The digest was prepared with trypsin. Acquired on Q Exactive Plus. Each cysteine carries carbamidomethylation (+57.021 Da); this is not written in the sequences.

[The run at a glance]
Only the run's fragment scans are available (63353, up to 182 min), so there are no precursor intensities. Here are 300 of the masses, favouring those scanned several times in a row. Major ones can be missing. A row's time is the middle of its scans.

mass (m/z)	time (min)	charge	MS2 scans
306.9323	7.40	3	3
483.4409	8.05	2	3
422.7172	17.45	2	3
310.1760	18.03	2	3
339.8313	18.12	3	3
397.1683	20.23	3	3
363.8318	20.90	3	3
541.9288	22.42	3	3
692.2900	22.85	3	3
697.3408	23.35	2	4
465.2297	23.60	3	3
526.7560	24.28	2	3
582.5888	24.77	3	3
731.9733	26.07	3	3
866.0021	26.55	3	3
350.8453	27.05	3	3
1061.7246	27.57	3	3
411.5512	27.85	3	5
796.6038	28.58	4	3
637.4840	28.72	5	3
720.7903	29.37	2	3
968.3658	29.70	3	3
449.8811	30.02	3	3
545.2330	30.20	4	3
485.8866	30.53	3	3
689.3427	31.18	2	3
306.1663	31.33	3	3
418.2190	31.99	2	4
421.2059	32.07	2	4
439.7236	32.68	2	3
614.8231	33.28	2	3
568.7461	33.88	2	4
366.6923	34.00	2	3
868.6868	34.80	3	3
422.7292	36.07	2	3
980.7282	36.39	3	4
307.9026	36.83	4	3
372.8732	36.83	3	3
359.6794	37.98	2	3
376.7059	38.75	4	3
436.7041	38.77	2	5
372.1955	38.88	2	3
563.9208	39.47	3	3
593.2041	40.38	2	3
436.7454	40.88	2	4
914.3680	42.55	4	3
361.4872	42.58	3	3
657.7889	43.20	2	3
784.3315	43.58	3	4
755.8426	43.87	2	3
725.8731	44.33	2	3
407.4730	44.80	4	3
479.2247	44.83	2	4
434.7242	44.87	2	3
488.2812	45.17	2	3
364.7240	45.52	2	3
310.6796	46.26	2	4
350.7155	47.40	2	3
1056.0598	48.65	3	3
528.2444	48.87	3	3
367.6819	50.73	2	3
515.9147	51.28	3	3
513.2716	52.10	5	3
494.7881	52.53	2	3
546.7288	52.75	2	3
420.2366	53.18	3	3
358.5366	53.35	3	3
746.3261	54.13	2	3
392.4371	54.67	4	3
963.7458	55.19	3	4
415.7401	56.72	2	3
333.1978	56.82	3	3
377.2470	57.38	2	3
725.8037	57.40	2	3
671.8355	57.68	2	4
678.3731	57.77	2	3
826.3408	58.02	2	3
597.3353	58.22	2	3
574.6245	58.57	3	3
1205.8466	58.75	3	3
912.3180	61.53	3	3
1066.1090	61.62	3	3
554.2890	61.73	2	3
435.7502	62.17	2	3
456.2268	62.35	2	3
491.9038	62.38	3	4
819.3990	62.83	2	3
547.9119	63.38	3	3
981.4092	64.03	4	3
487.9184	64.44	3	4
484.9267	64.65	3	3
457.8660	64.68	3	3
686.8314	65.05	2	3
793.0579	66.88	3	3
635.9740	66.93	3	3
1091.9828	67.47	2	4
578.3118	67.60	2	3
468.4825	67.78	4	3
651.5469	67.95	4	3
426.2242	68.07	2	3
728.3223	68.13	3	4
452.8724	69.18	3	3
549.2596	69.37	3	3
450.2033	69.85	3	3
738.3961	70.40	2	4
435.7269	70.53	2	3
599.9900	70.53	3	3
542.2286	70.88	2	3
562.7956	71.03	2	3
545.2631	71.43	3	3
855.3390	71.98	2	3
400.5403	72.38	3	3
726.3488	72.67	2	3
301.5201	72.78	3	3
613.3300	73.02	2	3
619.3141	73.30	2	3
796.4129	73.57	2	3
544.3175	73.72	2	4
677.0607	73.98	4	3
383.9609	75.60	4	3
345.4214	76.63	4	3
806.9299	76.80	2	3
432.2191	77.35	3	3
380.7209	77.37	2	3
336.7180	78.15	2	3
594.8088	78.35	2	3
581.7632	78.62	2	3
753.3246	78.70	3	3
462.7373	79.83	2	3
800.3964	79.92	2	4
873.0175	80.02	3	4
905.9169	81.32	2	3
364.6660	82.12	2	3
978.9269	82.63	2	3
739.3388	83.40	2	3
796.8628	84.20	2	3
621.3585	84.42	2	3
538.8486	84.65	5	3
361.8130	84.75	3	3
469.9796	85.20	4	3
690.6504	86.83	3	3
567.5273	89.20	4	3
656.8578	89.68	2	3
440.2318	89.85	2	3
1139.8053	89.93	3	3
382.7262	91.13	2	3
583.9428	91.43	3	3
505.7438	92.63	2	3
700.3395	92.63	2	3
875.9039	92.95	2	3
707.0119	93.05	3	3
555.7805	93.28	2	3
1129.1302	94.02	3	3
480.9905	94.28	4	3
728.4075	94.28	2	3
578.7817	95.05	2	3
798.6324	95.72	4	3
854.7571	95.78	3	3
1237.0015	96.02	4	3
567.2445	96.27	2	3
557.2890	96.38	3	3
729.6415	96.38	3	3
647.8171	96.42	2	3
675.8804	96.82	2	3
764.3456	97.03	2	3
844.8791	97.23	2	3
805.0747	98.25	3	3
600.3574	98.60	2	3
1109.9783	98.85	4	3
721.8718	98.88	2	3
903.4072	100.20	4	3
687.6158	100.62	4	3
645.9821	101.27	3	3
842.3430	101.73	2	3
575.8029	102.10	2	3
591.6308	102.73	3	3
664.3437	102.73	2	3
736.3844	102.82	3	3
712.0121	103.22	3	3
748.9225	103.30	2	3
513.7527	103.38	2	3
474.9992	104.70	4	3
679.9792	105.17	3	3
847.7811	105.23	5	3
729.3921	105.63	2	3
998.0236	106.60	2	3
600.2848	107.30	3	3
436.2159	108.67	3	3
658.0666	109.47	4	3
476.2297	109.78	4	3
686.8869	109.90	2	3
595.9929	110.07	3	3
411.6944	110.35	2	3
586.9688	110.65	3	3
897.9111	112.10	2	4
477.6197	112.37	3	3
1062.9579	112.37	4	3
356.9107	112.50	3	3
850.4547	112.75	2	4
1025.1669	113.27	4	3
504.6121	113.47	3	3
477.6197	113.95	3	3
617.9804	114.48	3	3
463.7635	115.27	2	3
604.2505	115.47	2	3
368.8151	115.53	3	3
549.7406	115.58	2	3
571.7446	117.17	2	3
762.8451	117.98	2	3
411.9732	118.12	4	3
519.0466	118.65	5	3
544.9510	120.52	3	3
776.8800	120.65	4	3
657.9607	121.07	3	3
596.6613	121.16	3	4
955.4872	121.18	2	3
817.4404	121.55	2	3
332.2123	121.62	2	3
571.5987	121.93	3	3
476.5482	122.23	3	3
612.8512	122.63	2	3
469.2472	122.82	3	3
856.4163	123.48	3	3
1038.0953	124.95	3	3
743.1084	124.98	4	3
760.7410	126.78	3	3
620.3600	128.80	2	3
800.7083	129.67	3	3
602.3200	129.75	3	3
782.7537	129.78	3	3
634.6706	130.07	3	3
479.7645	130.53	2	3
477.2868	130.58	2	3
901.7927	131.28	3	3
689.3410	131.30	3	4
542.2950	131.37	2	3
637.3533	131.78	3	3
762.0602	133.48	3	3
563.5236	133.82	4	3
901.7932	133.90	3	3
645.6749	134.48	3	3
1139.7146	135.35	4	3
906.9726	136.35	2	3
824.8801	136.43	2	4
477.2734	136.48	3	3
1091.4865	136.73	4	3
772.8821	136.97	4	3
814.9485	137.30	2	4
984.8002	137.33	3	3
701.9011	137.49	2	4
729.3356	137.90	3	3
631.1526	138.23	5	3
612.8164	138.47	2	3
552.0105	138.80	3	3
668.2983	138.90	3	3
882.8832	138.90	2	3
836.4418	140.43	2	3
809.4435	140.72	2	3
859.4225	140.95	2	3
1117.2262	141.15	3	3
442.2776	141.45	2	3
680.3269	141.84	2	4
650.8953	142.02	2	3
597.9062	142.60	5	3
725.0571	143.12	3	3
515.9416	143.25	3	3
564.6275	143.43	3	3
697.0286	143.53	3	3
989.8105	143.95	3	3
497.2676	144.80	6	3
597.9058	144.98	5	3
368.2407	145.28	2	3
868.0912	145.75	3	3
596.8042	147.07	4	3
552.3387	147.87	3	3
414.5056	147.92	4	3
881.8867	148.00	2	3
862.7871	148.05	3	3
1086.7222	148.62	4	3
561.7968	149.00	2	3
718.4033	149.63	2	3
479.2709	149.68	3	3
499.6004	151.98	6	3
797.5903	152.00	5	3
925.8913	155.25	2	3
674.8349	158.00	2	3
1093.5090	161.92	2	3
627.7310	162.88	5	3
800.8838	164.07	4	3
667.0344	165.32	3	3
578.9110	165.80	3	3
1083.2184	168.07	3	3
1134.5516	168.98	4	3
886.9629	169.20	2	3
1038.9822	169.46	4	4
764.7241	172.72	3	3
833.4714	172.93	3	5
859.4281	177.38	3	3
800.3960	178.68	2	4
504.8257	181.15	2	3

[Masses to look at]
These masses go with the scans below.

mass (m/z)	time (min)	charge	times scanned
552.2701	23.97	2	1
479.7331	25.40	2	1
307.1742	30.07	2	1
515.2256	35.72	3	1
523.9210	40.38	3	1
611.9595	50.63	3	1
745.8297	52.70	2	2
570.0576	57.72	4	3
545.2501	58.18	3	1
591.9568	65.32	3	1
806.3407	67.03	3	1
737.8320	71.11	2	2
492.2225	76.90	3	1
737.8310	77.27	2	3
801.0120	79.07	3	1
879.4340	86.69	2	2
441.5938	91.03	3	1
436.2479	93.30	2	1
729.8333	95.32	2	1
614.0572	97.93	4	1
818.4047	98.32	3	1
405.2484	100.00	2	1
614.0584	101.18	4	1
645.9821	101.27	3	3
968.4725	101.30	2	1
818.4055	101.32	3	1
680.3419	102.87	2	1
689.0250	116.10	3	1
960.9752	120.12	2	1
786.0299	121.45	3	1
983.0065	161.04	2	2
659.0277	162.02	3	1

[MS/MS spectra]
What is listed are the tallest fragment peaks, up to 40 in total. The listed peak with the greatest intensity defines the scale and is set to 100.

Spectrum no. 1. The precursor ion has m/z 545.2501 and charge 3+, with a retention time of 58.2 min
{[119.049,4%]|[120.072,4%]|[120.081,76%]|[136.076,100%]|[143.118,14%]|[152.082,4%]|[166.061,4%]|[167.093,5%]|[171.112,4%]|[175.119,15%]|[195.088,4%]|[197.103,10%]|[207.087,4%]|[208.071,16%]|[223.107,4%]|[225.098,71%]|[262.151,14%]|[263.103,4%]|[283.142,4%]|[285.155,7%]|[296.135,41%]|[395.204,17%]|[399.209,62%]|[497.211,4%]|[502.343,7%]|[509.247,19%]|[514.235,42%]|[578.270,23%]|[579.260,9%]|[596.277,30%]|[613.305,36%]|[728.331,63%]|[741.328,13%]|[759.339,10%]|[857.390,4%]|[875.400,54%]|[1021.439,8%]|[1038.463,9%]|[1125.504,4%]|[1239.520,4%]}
Leading candidate: SHAVNSYFDVDHSR
ID confidence: high
Also possible: -
Fragment matches:
imm. Y: 136.08
imm. F: 120.08
b2: 225.10
y6: 728.33
y3: 399.21
y7: 875.40
y4: 514.24
b3: 296.14
y5: 613.31
b6: 596.28
b6-H2O: 578.27
b5: 509.25
b4: 395.20
y1: 175.12
y2: 262.15
internal AV-CO: 143.12
b7-H2O: 741.33
b7: 759.34
a2: 197.10
y8: 1038.46
b9: 1021.44
internal AVN: 285.16
y9: 1125.50
y4-NH3: 497.21
b2-H2O: 207.09
internal AV: 171.11
y7-H2O: 857.39
internal FD: 263.10

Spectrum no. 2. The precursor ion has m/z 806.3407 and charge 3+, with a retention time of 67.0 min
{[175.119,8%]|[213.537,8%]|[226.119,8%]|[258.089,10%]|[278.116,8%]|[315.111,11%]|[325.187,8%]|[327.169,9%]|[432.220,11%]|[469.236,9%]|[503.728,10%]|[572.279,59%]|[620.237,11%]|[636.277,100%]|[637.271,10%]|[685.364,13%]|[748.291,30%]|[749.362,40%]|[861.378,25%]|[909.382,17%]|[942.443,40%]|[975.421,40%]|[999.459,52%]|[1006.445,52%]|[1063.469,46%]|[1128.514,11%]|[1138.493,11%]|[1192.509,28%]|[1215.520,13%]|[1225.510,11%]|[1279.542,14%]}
Leading candidate: KEDSCQLNYSEGPCLGM(+15.99)QER
ID confidence: high
Also possible: -
Fragment matches:
y5: 636.28
y5-CH4SO: 572.28
y8: 1006.45
y9: 1063.47
b8: 975.42
y8-CH4SO: 942.44
y6: 749.36
b6: 748.29
y10: 1192.51
b7: 861.38
y7: 909.38
y11: 1279.54
y6-CH4SO: 685.36
y3: 432.22
y10-CH4SO: 1128.51
internal GPC: 315.11
b5: 620.24
b10: 1225.51
b9: 1138.49
y8(2+): 503.73
internal PC: 258.09
internal NY: 278.12
y1: 175.12

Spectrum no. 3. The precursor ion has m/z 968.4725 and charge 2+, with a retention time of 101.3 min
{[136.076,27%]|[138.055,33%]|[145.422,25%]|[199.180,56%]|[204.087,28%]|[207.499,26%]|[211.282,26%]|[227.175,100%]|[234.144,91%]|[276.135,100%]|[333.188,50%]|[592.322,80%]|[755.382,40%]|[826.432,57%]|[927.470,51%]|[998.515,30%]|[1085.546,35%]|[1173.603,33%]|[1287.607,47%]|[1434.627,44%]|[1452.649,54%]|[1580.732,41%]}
Leading candidate: LLFQM(+15.99)DSSATAYGSTISK
ID confidence: high
Also possible: -
Fragment matches:
b2: 227.18
internal FQ: 276.14
y2: 234.14
y6: 592.32
y8: 826.43
a2: 199.18
y9: 927.47
y13: 1287.61
y14: 1434.63
y7: 755.38
y11: 1085.55
y10: 998.52
imm. Y: 136.08

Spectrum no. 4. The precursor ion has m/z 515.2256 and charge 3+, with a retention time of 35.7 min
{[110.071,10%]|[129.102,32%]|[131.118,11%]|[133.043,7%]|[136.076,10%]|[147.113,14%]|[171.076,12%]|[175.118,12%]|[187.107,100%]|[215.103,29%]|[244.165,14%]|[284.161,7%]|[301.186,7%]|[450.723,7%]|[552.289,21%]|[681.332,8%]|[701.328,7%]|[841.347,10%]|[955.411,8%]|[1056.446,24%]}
Leading candidate: DVICTNCEGHGGPK
ID confidence: high
Also possible: -
Fragment matches:
a2: 187.11
y1-H2O: 129.10
b2: 215.10
y10: 1056.45
y6: 552.29
y1: 147.11
y2: 244.17
imm. H: 110.07
y7: 681.33
y9: 955.41
y3-NH3: 284.16
y3: 301.19
imm. C(cam): 133.04

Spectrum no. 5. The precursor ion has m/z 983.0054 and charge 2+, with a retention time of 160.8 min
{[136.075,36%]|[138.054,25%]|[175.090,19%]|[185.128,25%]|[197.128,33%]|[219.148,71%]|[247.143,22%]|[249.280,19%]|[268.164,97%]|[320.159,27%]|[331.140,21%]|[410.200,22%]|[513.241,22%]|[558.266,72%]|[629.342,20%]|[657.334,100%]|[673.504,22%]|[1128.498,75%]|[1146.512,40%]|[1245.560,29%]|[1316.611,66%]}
Leading candidate: AMQGGLVGSDETVALTAFVV
ID confidence: fairly high
Also possible: -
Fragment matches:
b7: 657.33
b12-H2O: 1128.50
b6: 558.27
internal FV-CO: 219.15
b14: 1316.61
b12: 1146.51
b13: 1245.56
internal TAF: 320.16
internal AL: 185.13
internal FV: 247.14
b3: 331.14
a7: 629.34
a2: 175.09

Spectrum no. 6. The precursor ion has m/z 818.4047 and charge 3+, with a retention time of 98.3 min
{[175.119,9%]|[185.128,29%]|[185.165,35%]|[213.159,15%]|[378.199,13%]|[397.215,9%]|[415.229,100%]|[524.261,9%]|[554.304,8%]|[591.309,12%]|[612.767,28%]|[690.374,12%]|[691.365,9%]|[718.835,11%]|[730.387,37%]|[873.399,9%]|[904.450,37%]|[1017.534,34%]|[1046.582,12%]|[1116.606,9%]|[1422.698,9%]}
Leading candidate: LATDADGDGRHDLVISSPFAPGGGK
ID confidence: fairly high
Also possible: -
Fragment matches:
y5: 415.23
y10: 904.45
y8: 730.39
internal LV-CO: 185.17
y11: 1017.53
b2: 185.13
b12(2+): 612.77
internal LV: 213.16
b14(2+): 718.84
y12: 1116.61

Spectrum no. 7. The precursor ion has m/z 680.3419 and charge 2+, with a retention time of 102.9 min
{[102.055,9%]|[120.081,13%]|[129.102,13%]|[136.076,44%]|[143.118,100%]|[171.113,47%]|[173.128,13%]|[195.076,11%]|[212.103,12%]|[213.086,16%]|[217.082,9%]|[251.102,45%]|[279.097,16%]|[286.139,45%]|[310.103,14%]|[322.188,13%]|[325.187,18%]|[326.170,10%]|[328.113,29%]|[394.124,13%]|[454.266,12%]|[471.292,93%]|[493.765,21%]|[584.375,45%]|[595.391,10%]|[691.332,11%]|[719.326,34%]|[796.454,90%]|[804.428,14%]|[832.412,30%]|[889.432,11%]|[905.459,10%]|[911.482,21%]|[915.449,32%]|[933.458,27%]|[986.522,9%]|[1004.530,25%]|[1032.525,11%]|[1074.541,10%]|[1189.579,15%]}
Leading candidate: GIDYDPDLPNLK
ID confidence: high
Also possible: -
Fragment matches:
a2: 143.12
y4: 471.29
y7: 796.45
b2: 171.11
internal DY-CO: 251.10
y5: 584.38
b3: 286.14
imm. Y: 136.08
internal DPD: 328.11
y8: 911.48
internal LPN: 325.19
internal DY: 279.10
internal DP: 213.09
y10: 1189.58
internal DYD: 394.12
y1-H2O: 129.10
internal PN: 212.10
y4-NH3: 454.27
internal PDL: 326.17
y9: 1074.54

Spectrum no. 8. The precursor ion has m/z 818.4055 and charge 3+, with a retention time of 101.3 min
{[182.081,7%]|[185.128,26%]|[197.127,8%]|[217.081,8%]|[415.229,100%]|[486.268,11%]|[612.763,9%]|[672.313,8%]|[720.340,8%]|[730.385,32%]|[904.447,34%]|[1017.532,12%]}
The same precursor as scan 6, but 3 min later. The peaks in common include that scan's b2, b12(2+), y5, y8, y10 and y11.
Leading candidate: LATDADGDGRHDLVISSPFAPGGGK
ID confidence: fairly high
Also possible: -
Fragment matches:
y5: 415.23
y10: 904.45
y8: 730.39
b2: 185.13
y11: 1017.53
y6: 486.27
b12(2+): 612.76
internal TD: 217.08

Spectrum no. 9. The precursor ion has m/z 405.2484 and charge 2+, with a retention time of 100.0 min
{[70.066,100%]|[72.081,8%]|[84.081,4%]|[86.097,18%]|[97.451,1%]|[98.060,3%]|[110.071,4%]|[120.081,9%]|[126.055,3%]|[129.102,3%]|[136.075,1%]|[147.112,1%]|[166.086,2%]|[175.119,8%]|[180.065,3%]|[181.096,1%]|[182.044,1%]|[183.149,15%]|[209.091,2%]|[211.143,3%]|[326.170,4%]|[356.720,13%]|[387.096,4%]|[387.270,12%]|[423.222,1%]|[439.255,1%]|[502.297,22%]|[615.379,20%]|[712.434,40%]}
Leading candidate: PPIDLVR
ID confidence: high
Also possible: -
Fragment matches:
imm. P: 70.07
y6: 712.43
y4: 502.30
y5: 615.38
imm. L/I: 86.10
internal PI-CO: 183.15
y6(2+): 356.72
y3: 387.27
y1: 175.12
imm. V: 72.08
internal PID: 326.17
internal PI: 211.14
internal PIDL: 439.26
b4: 423.22

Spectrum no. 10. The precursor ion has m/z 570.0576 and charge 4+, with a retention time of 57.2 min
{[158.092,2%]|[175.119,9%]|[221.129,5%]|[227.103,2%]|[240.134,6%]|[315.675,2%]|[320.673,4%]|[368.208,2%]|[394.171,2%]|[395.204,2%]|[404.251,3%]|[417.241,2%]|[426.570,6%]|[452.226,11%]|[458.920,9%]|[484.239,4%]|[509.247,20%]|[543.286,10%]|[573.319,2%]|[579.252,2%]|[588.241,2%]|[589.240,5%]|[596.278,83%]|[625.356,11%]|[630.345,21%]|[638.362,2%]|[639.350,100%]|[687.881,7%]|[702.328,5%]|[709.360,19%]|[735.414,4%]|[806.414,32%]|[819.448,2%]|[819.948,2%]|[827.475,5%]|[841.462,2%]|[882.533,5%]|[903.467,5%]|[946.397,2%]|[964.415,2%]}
Leading candidate: RKEEPP(+15.99)SLRPAPPPISGGGYR
ID confidence: very low
Also possible: RKEEPPSLRP(+15.99)APPPISGGGYR - very low
Localization is not certain.
Fragment matches under the best match:
b11(2+): 639.35
y6: 596.28
y8: 806.41
b11-H2O(2+): 630.35
y5: 509.25
y7: 709.36
y4: 452.23
b4: 543.29
b12(3+): 458.92
y1: 175.12
b12(2+): 687.88
b11(3+): 426.57
y9: 903.47
internal KEEP: 484.24
b5(2+): 320.67
internal P(+15.99)SLRPA: 638.36
y6-NH3: 579.25
y16(2+) iso1: 819.95
y1-NH3: 158.09
y3: 395.20
b15(2+): 841.46
internal EP: 227.10
y16(2+): 819.45

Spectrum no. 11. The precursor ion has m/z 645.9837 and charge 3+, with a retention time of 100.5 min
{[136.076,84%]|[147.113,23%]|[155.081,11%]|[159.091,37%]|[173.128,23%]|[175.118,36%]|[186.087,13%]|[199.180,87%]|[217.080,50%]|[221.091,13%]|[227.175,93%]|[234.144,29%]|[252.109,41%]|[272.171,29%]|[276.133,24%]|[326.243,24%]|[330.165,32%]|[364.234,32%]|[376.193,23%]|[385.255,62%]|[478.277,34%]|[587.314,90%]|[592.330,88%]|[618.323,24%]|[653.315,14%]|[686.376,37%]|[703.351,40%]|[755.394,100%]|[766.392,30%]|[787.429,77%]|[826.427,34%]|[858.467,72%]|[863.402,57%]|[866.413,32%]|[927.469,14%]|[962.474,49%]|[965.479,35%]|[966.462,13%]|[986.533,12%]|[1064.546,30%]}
Same neutral mass as scan 3, in a different charge state. Shared peaks include scan 3's b2, y2, y6, y7, y8 and y9.
Leading candidate: LLFQM(+15.99)DSSATAYGSTISK
ID confidence: fairly high
Also possible: -
Fragment matches:
y7: 755.39
b2: 227.18
y6: 592.33
a2: 199.18
imm. Y: 136.08
y8: 826.43
y2: 234.14
y1: 147.11
y9: 927.47
Likely interfering peptide: EESPPLIGQQATVSDIPR, charge 3, m/z 646.34; its peaks: y1 175.12, y2 272.17, y3 385.26, y5 587.31, b6 653.32, b7 766.39, y7 787.43, y8 858.47

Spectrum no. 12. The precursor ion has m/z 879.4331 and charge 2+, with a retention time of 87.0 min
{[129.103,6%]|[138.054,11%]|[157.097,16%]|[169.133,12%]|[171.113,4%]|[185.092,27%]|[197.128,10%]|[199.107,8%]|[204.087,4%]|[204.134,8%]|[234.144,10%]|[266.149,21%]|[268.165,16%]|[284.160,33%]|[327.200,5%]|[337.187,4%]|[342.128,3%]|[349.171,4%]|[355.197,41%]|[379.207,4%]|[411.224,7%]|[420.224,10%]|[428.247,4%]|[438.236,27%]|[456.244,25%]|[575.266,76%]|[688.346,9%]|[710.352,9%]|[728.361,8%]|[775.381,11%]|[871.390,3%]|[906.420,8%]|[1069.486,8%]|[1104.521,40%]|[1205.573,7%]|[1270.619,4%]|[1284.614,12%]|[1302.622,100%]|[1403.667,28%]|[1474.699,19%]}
Leading candidate: SPVATPTPTMSLPEDSK
ID confidence: high
Also possible: -
Fragment matches:
y12: 1302.62
y5: 575.27
b4: 355.20
y10: 1104.52
b3: 284.16
y13: 1403.67
b2: 185.09
b5-H2O: 438.24
b5: 456.24
b3-H2O: 266.15
y14: 1474.70
a2: 157.10
internal PVA: 268.17
y12-H2O: 1284.61
internal PV-CO: 169.13
y7: 775.38
y2: 234.14
internal PV: 197.13
y6: 688.35
y8: 906.42
internal TP: 199.11
y11: 1205.57
y1-H2O: 129.10
a4: 327.20
internal VA: 171.11
y3: 349.17
a5: 428.25
b4-H2O: 337.19
internal PED: 342.13

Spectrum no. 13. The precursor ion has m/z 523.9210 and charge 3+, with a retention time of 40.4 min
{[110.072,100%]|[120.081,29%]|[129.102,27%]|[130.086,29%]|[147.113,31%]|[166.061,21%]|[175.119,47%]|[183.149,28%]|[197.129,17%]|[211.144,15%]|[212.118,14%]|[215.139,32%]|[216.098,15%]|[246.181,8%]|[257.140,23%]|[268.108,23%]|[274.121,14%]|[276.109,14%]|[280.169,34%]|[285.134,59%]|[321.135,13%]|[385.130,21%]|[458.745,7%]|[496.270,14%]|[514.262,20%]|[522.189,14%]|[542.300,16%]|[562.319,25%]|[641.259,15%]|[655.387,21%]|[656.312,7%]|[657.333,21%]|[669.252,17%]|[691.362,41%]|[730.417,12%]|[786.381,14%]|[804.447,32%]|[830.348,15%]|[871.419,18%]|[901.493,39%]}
Leading candidate: FHSCHPLETTNVK
ID confidence: high
Also possible: -
Fragment matches:
imm. H: 110.07
b2: 285.13
y6: 691.36
y8: 901.49
y7: 804.45
y1: 147.11
imm. F: 120.08
y1-NH3: 130.09
internal PL-CO: 183.15
y1-H2O: 129.10
y5: 562.32
a2: 257.14
internal HSC: 385.13
b5: 669.25
a5: 641.26
internal PL: 211.14
internal TN: 216.10
internal HSCH: 522.19
y2: 246.18

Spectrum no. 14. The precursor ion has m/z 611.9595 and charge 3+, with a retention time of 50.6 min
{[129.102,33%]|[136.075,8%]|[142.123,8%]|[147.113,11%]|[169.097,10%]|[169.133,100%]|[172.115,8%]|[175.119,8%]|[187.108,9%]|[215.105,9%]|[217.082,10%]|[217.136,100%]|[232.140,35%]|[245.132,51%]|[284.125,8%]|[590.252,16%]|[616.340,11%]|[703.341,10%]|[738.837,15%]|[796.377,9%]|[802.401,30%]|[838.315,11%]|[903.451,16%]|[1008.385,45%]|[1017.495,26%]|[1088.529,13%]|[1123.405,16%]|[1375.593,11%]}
Leading candidate: IMLTDGDANTGESRPEK
ID confidence: high
Also possible: -
Fragment matches:
a2: 217.14
b2: 245.13
y1-H2O: 129.10
y7: 802.40
y9: 1017.50
y8: 903.45
y14(2+): 738.84
y10: 1088.53
y1: 147.11
y5: 616.34
y13: 1375.59
internal TD: 217.08
y3(2+): 187.11

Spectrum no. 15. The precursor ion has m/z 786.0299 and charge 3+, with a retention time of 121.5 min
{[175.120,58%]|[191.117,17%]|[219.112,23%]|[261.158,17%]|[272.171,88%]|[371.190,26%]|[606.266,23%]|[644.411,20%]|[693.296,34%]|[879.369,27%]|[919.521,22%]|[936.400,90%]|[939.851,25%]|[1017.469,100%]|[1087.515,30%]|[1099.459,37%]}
Leading candidate: LTESPCALVASQYGWSGNMER
ID confidence: fairly high
Also possible: -
Fragment matches:
y8: 936.40
y1: 175.12
y9: 1099.46
y6: 693.30
y7: 879.37
y5: 606.27

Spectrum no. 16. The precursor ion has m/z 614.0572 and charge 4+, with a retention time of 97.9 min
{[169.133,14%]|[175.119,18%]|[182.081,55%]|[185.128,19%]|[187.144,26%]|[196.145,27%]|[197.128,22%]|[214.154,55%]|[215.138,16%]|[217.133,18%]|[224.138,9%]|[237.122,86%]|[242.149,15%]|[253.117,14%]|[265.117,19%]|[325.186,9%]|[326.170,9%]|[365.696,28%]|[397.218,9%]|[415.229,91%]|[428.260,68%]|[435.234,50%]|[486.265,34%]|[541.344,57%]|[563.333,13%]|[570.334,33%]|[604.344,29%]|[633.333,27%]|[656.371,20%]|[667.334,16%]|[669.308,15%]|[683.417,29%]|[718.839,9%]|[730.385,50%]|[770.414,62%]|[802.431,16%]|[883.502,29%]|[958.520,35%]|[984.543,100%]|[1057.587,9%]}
The same neutral mass as scan 8, in a different charge state, but 3 min earlier. Shared peaks include that scan's b2, y5, y6 and y8.
Leading candidate: LATDADGDGRHDLVISSPFAPGGGK
ID confidence: fairly high
Also possible: -
Fragment matches:
y5: 415.23
y8: 730.39
y6: 486.27
y8(2+): 365.70
y7: 633.33
b2: 185.13
b13(2+): 669.31
b14(2+): 718.84

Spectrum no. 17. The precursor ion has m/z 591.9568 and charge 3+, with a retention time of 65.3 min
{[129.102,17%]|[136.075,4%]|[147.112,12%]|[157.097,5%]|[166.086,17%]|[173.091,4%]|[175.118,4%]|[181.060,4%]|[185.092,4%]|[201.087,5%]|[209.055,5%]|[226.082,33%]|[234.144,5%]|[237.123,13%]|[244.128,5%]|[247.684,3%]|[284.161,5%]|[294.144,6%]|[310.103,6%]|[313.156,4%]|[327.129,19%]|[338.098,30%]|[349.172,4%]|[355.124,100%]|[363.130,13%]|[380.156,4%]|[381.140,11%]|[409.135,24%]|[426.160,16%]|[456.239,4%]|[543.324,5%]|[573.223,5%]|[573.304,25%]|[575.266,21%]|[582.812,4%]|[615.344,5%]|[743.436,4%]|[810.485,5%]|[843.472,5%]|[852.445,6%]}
Against scan 12, this peptide measures about 16.00 Da heavier. Recurring here: scan 12's b2, b3, y2, y3 and y5.
Leading candidate: SPVATPTPTM(+15.99)SLPEDSK
ID confidence: high
Also possible: -
Fragment matches:
y5: 575.27
y3-H2O(2+): 166.09
y1-H2O: 129.10
y1: 147.11
b9: 852.45
a2: 157.10
b3: 284.16
y2: 234.14
b2: 185.09
y3: 349.17

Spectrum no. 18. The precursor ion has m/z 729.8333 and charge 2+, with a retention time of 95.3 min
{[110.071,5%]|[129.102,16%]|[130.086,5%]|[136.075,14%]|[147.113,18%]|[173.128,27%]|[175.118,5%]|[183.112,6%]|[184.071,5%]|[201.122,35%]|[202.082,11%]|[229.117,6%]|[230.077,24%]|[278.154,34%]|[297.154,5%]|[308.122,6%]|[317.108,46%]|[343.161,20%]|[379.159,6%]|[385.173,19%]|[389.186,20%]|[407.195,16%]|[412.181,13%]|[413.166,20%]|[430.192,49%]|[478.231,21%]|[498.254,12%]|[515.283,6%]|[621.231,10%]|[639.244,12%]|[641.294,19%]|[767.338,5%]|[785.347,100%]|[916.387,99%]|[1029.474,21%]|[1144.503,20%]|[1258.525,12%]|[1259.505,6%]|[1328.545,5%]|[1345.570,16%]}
Leading candidate: LSNDLMGSYAEMK
ID confidence: high
Also possible: -
Fragment matches:
y7: 785.35
y8: 916.39
b4: 430.19
internal SND: 317.11
b2: 201.12
y2: 278.15
a2: 173.13
internal ND: 230.08
y4: 478.23
y9: 1029.47
internal NDL: 343.16
y3-H2O: 389.19
y10: 1144.50
b4-NH3: 413.17
y5: 641.29
y1: 147.11
y12: 1345.57
y3: 407.20
y1-H2O: 129.10
imm. Y: 136.08
b4-H2O: 412.18
internal SN: 202.08
internal DL: 229.12
internal GSYA: 379.16
b2-H2O: 183.11
internal GSY: 308.12
y1-NH3: 130.09
b3-H2O: 297.15
internal SN-H2O: 184.07
y12-NH3: 1328.55
y7-H2O: 767.34

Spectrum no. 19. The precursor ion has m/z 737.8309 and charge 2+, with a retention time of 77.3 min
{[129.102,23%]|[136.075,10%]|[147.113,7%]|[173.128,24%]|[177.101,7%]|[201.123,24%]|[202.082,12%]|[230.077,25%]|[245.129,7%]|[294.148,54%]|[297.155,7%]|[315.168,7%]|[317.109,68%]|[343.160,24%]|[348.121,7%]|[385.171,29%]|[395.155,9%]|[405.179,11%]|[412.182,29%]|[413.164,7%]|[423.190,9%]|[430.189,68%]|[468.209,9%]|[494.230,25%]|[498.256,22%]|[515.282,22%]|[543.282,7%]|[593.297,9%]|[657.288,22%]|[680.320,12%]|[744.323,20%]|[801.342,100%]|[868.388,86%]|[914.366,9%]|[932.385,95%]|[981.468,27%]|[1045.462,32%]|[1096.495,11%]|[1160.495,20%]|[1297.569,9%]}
Relative to scan 18, the neutral mass is about 16.00 Da heavier. Recurring here: that scan's b2, b4 and y1. Shifted by that mass: that scan's y2 to 294.15, y3 to 423.19, y4 to 494.23, y5 to 657.29, y7 to 801.34.
Leading candidate: LSNDLMGSYAEM(+15.99)K
ID confidence: high
Also possible: -
Fragment matches:
y7: 801.34
y8: 932.39
y8-CH4SO: 868.39
internal SND: 317.11
b4: 430.19
y2: 294.15
y9: 1045.46
b4-H2O: 412.18
y9-CH4SO: 981.47
internal ND: 230.08
y4: 494.23
a2: 173.13
internal NDL: 343.16
b2: 201.12
y1-H2O: 129.10
a5: 515.28
y5: 657.29
y10: 1160.50
y6: 744.32
internal SN: 202.08
y10-CH4SO: 1096.50
y3-H2O: 405.18
imm. Y: 136.08
y12-CH4SO: 1297.57
y3: 423.19
y8-H2O: 914.37
b5: 543.28
b3-H2O: 297.16
b4-NH3: 413.16
b3: 315.17
y1: 147.11
internal AEM(+15.99): 348.12

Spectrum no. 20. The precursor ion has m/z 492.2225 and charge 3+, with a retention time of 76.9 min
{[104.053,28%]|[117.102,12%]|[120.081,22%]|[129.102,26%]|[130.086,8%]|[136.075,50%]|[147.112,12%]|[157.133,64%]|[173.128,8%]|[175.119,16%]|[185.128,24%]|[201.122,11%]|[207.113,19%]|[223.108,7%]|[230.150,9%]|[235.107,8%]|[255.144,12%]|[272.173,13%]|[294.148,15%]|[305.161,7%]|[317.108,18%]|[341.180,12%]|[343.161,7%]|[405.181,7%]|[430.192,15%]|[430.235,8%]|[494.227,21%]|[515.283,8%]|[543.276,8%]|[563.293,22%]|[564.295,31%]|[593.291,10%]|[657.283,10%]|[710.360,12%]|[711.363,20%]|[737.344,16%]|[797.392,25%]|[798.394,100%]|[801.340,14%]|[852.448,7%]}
The same neutral mass as scan 19, in a different charge state and at about the same time. Recurring here: scan 19's b2, b4, b5, y1, y2, y4, y5 and y7.
Leading candidate: LSNDLMGSYAEM(+15.99)K
ID confidence: high
Also possible: -
Fragment matches:
imm. Y: 136.08
imm. M: 104.05
y1-H2O: 129.10
y4: 494.23
internal SND: 317.11
y7-CH4SO: 737.34
y2: 294.15
b4: 430.19
y7: 801.34
y1: 147.11
b2: 201.12
y5-CH4SO: 593.29
y5: 657.28
y2-CH4SO: 230.15
b5: 543.28
y1-NH3: 130.09
a5: 515.28
a2: 173.13
internal NDL: 343.16
y3-H2O: 405.18

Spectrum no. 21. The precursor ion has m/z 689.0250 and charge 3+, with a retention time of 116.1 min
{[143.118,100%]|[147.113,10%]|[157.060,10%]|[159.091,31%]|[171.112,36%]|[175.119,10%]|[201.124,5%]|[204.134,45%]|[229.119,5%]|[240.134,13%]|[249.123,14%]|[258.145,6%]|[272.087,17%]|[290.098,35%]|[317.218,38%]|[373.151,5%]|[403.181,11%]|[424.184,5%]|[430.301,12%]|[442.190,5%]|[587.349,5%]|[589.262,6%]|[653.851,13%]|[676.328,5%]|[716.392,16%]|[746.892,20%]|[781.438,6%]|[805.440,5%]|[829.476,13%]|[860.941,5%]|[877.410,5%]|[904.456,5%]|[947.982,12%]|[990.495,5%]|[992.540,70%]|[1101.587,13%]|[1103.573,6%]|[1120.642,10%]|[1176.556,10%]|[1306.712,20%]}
Leading candidate: GLSSDLWGEKPNTSYIIGK
ID confidence: high
Also possible: -
Fragment matches:
a2: 143.12
y9: 992.54
y2: 204.13
y3: 317.22
b2: 171.11
internal SSD: 290.10
imm. W: 159.09
y13(2+): 746.89
internal SSD-H2O: 272.09
b3-H2O: 240.13
y12(2+): 653.85
y17(2+): 947.98
y4: 430.30
internal LSSD: 403.18
y1: 147.11
y10: 1120.64
b3: 258.15
y7: 781.44
internal WGE: 373.15
internal PNTSYI: 676.33
internal LS: 201.12
y16(2+): 904.46
b5-H2O: 442.19
internal DL: 229.12
y15(2+): 860.94

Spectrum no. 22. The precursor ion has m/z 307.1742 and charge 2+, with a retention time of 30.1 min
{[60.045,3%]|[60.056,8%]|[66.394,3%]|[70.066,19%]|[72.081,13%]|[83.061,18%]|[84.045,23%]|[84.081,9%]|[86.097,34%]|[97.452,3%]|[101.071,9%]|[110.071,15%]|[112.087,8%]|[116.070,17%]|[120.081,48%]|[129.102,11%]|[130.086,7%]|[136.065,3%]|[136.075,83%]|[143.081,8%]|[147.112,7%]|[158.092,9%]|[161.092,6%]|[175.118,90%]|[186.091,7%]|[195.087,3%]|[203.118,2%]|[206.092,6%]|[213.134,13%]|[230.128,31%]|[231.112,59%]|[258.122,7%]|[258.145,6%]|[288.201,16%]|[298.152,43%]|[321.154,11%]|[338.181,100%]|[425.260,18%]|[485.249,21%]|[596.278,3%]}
Leading candidate: no reliable match

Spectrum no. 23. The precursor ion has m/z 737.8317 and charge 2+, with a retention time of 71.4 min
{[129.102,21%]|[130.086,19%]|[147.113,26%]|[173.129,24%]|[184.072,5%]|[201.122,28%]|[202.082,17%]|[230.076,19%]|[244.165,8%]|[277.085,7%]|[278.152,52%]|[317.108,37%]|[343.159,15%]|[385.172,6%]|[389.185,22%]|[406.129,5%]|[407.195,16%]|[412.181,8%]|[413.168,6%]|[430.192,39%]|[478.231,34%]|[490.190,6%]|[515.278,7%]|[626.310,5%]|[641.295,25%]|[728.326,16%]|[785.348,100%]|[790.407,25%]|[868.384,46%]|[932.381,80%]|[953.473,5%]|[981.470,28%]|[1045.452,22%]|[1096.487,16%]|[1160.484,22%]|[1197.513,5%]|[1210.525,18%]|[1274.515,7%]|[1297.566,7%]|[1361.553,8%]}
Same precursor as scan 19, but 6 min earlier. A modification may sit on another residue here, which would move the fragments between the two sites. Recurring here: that scan's b2, b4, y1, y8 and y10.
Leading candidate: LSNDLM(+15.99)GSYAEMK
ID confidence: high
Also possible: -
Fragment matches:
y7: 785.35
y8: 932.38
y2: 278.15
y8-CH4SO: 868.38
b4: 430.19
internal SND: 317.11
y4: 478.23
b2: 201.12
y9-CH4SO: 981.47
y1: 147.11
y5: 641.30
a2: 173.13
y10: 1160.48
y3-H2O: 389.19
y1-H2O: 129.10
y1-NH3: 130.09
internal ND: 230.08
internal SN: 202.08
y10-CH4SO: 1096.49
y3: 407.20
y6: 728.33
internal NDL: 343.16
b4-H2O: 412.18
y12: 1361.55
y12-CH4SO: 1297.57
b4-NH3: 413.17
b6-CH4SO: 626.31
b11: 1197.51
internal SN-H2O: 184.07

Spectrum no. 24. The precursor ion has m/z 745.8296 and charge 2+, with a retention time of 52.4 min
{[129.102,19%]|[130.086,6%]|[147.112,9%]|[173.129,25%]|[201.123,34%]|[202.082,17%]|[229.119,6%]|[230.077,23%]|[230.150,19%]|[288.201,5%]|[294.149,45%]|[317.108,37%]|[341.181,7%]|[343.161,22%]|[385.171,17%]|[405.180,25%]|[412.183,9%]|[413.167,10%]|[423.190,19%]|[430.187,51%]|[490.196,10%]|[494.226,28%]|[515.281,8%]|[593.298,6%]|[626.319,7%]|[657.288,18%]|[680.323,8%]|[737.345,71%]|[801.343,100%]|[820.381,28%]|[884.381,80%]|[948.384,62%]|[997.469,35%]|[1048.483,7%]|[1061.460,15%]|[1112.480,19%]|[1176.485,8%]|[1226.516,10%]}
Against scan 23, this peptide measures about 16.00 Da heavier. Shared peaks include scan 23's b2, b4 and y1. Shifted by that mass: that scan's y2 to 294.15, y3 to 423.19, y4 to 494.23, y5 to 657.29, y7 to 801.34.
Leading candidate: LSNDLM(+15.99)GSYAEM(+15.99)K
ID confidence: high
Also possible: -
Fragment matches:
y7: 801.34
y8-CH4SO: 884.38
y7-CH4SO: 737.35
y8: 948.38
b4: 430.19
y2: 294.15
internal SND: 317.11
y9-CH4SO: 997.47
b2: 201.12
y4: 494.23
a2: 173.13
y3-H2O: 405.18
internal ND: 230.08
internal NDL: 343.16
y3: 423.19
y2-CH4SO: 230.15
y1-H2O: 129.10
y5: 657.29
internal SN: 202.08
y9: 1061.46
internal NDLM(+15.99): 490.20
b4-NH3: 413.17
y1: 147.11
b4-H2O: 412.18
y6-CH4SO: 680.32
y10: 1176.49
internal DL: 229.12
y1-NH3: 130.09

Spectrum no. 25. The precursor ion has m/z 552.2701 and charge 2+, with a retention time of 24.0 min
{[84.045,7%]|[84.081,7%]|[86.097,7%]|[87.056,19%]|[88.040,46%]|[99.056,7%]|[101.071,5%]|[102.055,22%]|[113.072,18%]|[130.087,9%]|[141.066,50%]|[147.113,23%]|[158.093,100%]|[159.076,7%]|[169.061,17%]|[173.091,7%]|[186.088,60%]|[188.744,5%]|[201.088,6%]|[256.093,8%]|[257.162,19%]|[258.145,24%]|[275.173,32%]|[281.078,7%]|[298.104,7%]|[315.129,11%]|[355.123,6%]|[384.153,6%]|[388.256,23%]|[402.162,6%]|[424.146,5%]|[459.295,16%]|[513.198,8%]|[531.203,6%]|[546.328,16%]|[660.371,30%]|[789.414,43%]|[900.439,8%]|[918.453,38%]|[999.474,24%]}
Leading candidate: NAEENSAIQK
ID confidence: high
Also possible: -
Fragment matches:
a2: 158.09
b2: 186.09
internal SA-H2O: 141.07
y7: 789.41
y8: 918.45
y2: 275.17
y6: 660.37
y2-NH3: 258.15
y1: 147.11
y3: 388.26
imm. E: 102.06
a1: 87.06
y2-H2O: 257.16
b2-NH3: 169.06
y5: 546.33
y4: 459.30
b3: 315.13
y1-NH3: 130.09
y8-H2O: 900.44
imm. L/I: 86.10
internal AE-CO: 173.09
imm. E-H2O: 84.05
b3-NH3: 298.10
internal SA: 159.08
imm. K-NH3: 84.08
internal AE: 201.09
internal ENSA: 402.16
imm. Q: 101.07

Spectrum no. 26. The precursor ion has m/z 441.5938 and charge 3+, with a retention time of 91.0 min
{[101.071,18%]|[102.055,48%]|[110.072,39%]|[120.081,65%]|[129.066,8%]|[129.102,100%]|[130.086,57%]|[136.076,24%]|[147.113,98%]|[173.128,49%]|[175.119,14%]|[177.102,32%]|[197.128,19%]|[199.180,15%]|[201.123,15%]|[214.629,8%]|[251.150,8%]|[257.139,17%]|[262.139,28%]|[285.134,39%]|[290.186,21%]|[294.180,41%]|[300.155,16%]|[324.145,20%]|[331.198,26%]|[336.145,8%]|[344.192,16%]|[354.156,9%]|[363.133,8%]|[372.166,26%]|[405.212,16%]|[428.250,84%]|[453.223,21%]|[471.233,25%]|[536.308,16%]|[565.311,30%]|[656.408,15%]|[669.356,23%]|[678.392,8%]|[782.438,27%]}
Leading candidate: KTNPLDLLPPSK
ID confidence: high
Also possible: -
Fragment matches:
y1-H2O: 129.10
y1: 147.11
y4: 428.25
y1-NH3: 130.09
b7: 782.44
y3: 331.20
b6: 669.36
b10-H2O(2+): 536.31
b3: 344.19
y4(2+): 214.63

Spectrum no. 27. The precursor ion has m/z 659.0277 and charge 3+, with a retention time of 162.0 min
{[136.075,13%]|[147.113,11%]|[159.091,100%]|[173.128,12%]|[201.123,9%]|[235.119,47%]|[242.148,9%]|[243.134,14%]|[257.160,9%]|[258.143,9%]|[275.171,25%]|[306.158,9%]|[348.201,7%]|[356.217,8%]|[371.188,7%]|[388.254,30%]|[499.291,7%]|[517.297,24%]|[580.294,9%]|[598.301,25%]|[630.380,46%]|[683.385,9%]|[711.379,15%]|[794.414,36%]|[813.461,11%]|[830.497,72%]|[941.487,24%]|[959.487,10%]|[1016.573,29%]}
Leading candidate: PHLSYLTFWSLLELQK
ID confidence: high
Also possible: -
Fragment matches:
imm. W: 159.09
y7: 830.50
b2: 235.12
y5: 630.38
b13(2+): 794.41
y3: 388.25
y8: 1016.57
y2: 275.17
b5: 598.30
b8-H2O: 941.49
y4: 517.30
b6: 711.38
internal LE: 243.13
imm. Y: 136.08
internal LS-CO: 173.13
y1: 147.11
y7-NH3: 813.46
b8: 959.49
y2-NH3: 258.14
y2-H2O: 257.16
a6: 683.39
internal LS: 201.12
internal LQ: 242.15
internal LLE: 356.22
y4-H2O: 499.29
b3: 348.20

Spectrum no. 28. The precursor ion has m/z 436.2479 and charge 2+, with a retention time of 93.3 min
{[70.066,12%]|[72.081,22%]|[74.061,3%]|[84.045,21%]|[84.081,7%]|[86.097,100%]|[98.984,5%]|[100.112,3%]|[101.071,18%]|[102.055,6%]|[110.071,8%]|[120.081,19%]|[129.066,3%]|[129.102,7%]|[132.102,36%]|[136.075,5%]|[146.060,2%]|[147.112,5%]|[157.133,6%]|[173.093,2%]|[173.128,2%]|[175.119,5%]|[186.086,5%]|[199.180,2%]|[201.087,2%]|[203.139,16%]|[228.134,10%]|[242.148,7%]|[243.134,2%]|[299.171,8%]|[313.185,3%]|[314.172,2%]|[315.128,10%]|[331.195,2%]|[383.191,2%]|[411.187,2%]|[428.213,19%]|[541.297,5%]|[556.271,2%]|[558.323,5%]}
Leading candidate: INAEIQAL
ID confidence: high
Also possible: -
Fragment matches:
imm. L/I: 86.10
y1: 132.10
imm. E-H2O: 84.05
b4: 428.21
imm. Q: 101.07
y2: 203.14
internal NAE: 315.13
b2: 228.13
b3: 299.17
internal IQ: 242.15
imm. E: 102.06
b5: 541.30
internal NA: 186.09
y3-H2O: 313.19
y3-NH3: 314.17
internal AE: 201.09
y3: 331.20
internal EI: 243.13
internal AE-CO: 173.09
b4-NH3: 411.19

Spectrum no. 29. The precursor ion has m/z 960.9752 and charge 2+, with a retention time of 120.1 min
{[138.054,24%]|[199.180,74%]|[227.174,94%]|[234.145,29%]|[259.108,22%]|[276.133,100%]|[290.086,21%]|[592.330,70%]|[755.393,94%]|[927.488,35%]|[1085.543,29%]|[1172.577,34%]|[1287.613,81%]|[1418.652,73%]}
Leading candidate: LLFQMDSSATAYGSTISK via the M+1 peak
ID confidence: high
Also possible: -
Fragment matches:
internal FQ: 276.13
y7: 755.39
b2: 227.17
y13: 1287.61
a2: 199.18
y14: 1418.65
y6: 592.33
y9: 927.49
y12: 1172.58
y2: 234.15
y11: 1085.54

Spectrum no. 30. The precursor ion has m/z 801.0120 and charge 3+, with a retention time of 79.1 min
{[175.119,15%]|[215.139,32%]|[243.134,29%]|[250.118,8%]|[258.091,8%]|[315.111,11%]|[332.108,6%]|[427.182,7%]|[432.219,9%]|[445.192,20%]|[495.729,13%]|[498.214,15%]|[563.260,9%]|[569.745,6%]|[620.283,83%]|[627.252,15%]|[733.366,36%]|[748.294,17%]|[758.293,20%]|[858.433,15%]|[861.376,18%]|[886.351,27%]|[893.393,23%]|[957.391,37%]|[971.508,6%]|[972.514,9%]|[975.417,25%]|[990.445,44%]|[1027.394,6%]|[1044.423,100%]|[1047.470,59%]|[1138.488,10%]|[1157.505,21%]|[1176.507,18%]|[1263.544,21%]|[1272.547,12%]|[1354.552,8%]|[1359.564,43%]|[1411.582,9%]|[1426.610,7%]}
Relative to scan 2, this peptide measures about 15.99 Da lighter. Shared peaks include scan 2's b6, b7, b8, b9, y1 and y3. Moved by the same mass, divided by the ion's charge: scan 2's y5 to 620.28, y6 to 733.37, y7 to 893.39, y8 to 990.45, y8(2+) to 495.73.
Leading candidate: KEDSCQLNYSEGPCLGMQER
ID confidence: high
Also possible: -
Fragment matches:
y5: 620.28
y9: 1047.47
y8: 990.45
y6: 733.37
b8: 975.42
y7: 893.39
y11: 1263.54
b7: 861.38
y10: 1176.51
b6: 748.29
y1: 175.12
y8(2+): 495.73
internal GPC: 315.11
b9: 1138.49
y4: 563.26
y3: 432.22
b12: 1411.58
b11: 1354.55
internal PC: 258.09
y12: 1426.61
b9(2+): 569.75
internal EDS: 332.11
Likely interfering peptide: LESDISAQMEYCR, charge 2, m/z 801.35; its peaks: b2 243.13, b4 445.19, y3 498.21, y4 627.25, y5 758.29, y6 886.35, y7 957.39, y8 1044.42, y9 1157.51, y11 1359.56

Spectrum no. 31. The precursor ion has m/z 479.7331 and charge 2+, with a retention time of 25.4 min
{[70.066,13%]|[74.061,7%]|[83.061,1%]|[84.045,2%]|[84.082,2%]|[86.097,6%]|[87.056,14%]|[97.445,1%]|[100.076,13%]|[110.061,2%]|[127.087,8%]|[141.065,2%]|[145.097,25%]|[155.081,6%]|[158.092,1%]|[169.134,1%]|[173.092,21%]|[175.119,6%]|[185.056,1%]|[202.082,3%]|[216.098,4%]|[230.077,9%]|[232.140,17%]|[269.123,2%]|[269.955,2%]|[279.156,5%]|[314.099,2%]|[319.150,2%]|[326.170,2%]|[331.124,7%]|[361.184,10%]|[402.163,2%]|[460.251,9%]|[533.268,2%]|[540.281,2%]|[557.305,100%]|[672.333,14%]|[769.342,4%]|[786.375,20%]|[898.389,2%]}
Leading candidate: ATNDPVEGR
ID confidence: high
Also possible: -
Fragment matches:
y5: 557.31
a2: 145.10
b2: 173.09
y7: 786.38
y2: 232.14
imm. N: 87.06
y6: 672.33
imm. P: 70.07
y3: 361.18
y4: 460.25
internal ND: 230.08
internal TND: 331.12
imm. T: 74.06
b2-H2O: 155.08
y1: 175.12
y5(2+): 279.16
y7-NH3: 769.34
internal TN: 216.10
internal ND-CO: 202.08
b4: 402.16
b3-H2O: 269.12
internal PVE: 326.17
y5-NH3: 540.28
imm. E-H2O: 84.05
y1-NH3: 158.09

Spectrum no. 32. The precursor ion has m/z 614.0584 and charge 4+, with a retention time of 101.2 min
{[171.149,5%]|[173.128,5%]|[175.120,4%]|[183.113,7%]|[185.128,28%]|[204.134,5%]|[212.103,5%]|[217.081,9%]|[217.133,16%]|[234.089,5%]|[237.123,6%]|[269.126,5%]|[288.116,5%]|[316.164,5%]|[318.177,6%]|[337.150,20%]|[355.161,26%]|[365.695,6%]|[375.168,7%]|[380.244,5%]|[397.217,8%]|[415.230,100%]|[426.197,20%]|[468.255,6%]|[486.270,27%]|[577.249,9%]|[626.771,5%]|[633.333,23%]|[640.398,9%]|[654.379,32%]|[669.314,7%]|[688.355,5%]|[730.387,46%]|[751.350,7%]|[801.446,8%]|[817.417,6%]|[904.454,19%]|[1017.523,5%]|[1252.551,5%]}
Same precursor as scan 16, but 3 min later. The peaks in common include scan 16's b2, b13(2+), y5, y6, y7, y8 and y8(2+).
Leading candidate: LATDADGDGRHDLVISSPFAPGGGK
ID confidence: fairly high
Also possible: -
Fragment matches:
y5: 415.23
y8: 730.39
b2: 185.13
y6: 486.27
y7: 633.33
y10: 904.45
internal TD: 217.08
b13(2+): 669.31
y4: 318.18
y8(2+): 365.70
y9: 817.42
y2: 204.13
y11: 1017.52
internal ATD: 288.12
internal PGG: 212.10
internal PGGG: 269.13
internal PFA: 316.16

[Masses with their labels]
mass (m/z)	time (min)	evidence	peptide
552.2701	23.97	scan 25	NAEENSAIQK
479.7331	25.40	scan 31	ATNDPVEGR
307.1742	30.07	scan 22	not assigned
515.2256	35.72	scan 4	DVICTNCEGHGGPK
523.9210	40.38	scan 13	FHSCHPLETTNVK
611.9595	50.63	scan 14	IMLTDGDANTGESRPEK
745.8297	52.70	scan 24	LSNDLM(+15.99)GSYAEM(+15.99)K
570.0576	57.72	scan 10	RKEEPP(+15.99)SLRPAPPPISGGGYR (only a guess)
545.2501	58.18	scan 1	SHAVNSYFDVDHSR
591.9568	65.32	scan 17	SPVATPTPTM(+15.99)SLPEDSK
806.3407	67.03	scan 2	KEDSCQLNYSEGPCLGM(+15.99)QER
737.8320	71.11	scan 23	LSNDLM(+15.99)GSYAEMK
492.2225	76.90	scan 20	LSNDLMGSYAEM(+15.99)K
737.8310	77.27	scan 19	LSNDLMGSYAEM(+15.99)K
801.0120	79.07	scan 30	KEDSCQLNYSEGPCLGMQER
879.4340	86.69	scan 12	SPVATPTPTMSLPEDSK
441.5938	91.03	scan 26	KTNPLDLLPPSK
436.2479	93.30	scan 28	INAEIQAL
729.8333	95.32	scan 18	LSNDLMGSYAEMK
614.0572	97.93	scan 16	LATDADGDGRHDLVISSPFAPGGGK
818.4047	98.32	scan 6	LATDADGDGRHDLVISSPFAPGGGK
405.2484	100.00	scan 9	PPIDLVR
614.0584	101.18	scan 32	LATDADGDGRHDLVISSPFAPGGGK
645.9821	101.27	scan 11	LLFQM(+15.99)DSSATAYGSTISK
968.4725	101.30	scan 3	LLFQM(+15.99)DSSATAYGSTISK
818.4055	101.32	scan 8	LATDADGDGRHDLVISSPFAPGGGK
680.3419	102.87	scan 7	GIDYDPDLPNLK
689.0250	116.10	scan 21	GLSSDLWGEKPNTSYIIGK
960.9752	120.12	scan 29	LLFQMDSSATAYGSTISK via the M+1 peak
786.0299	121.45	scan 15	LTESPCALVASQYGWSGNMER
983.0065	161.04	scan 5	AMQGGLVGSDETVALTAFVV
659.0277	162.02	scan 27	PHLSYLTFWSLLELQK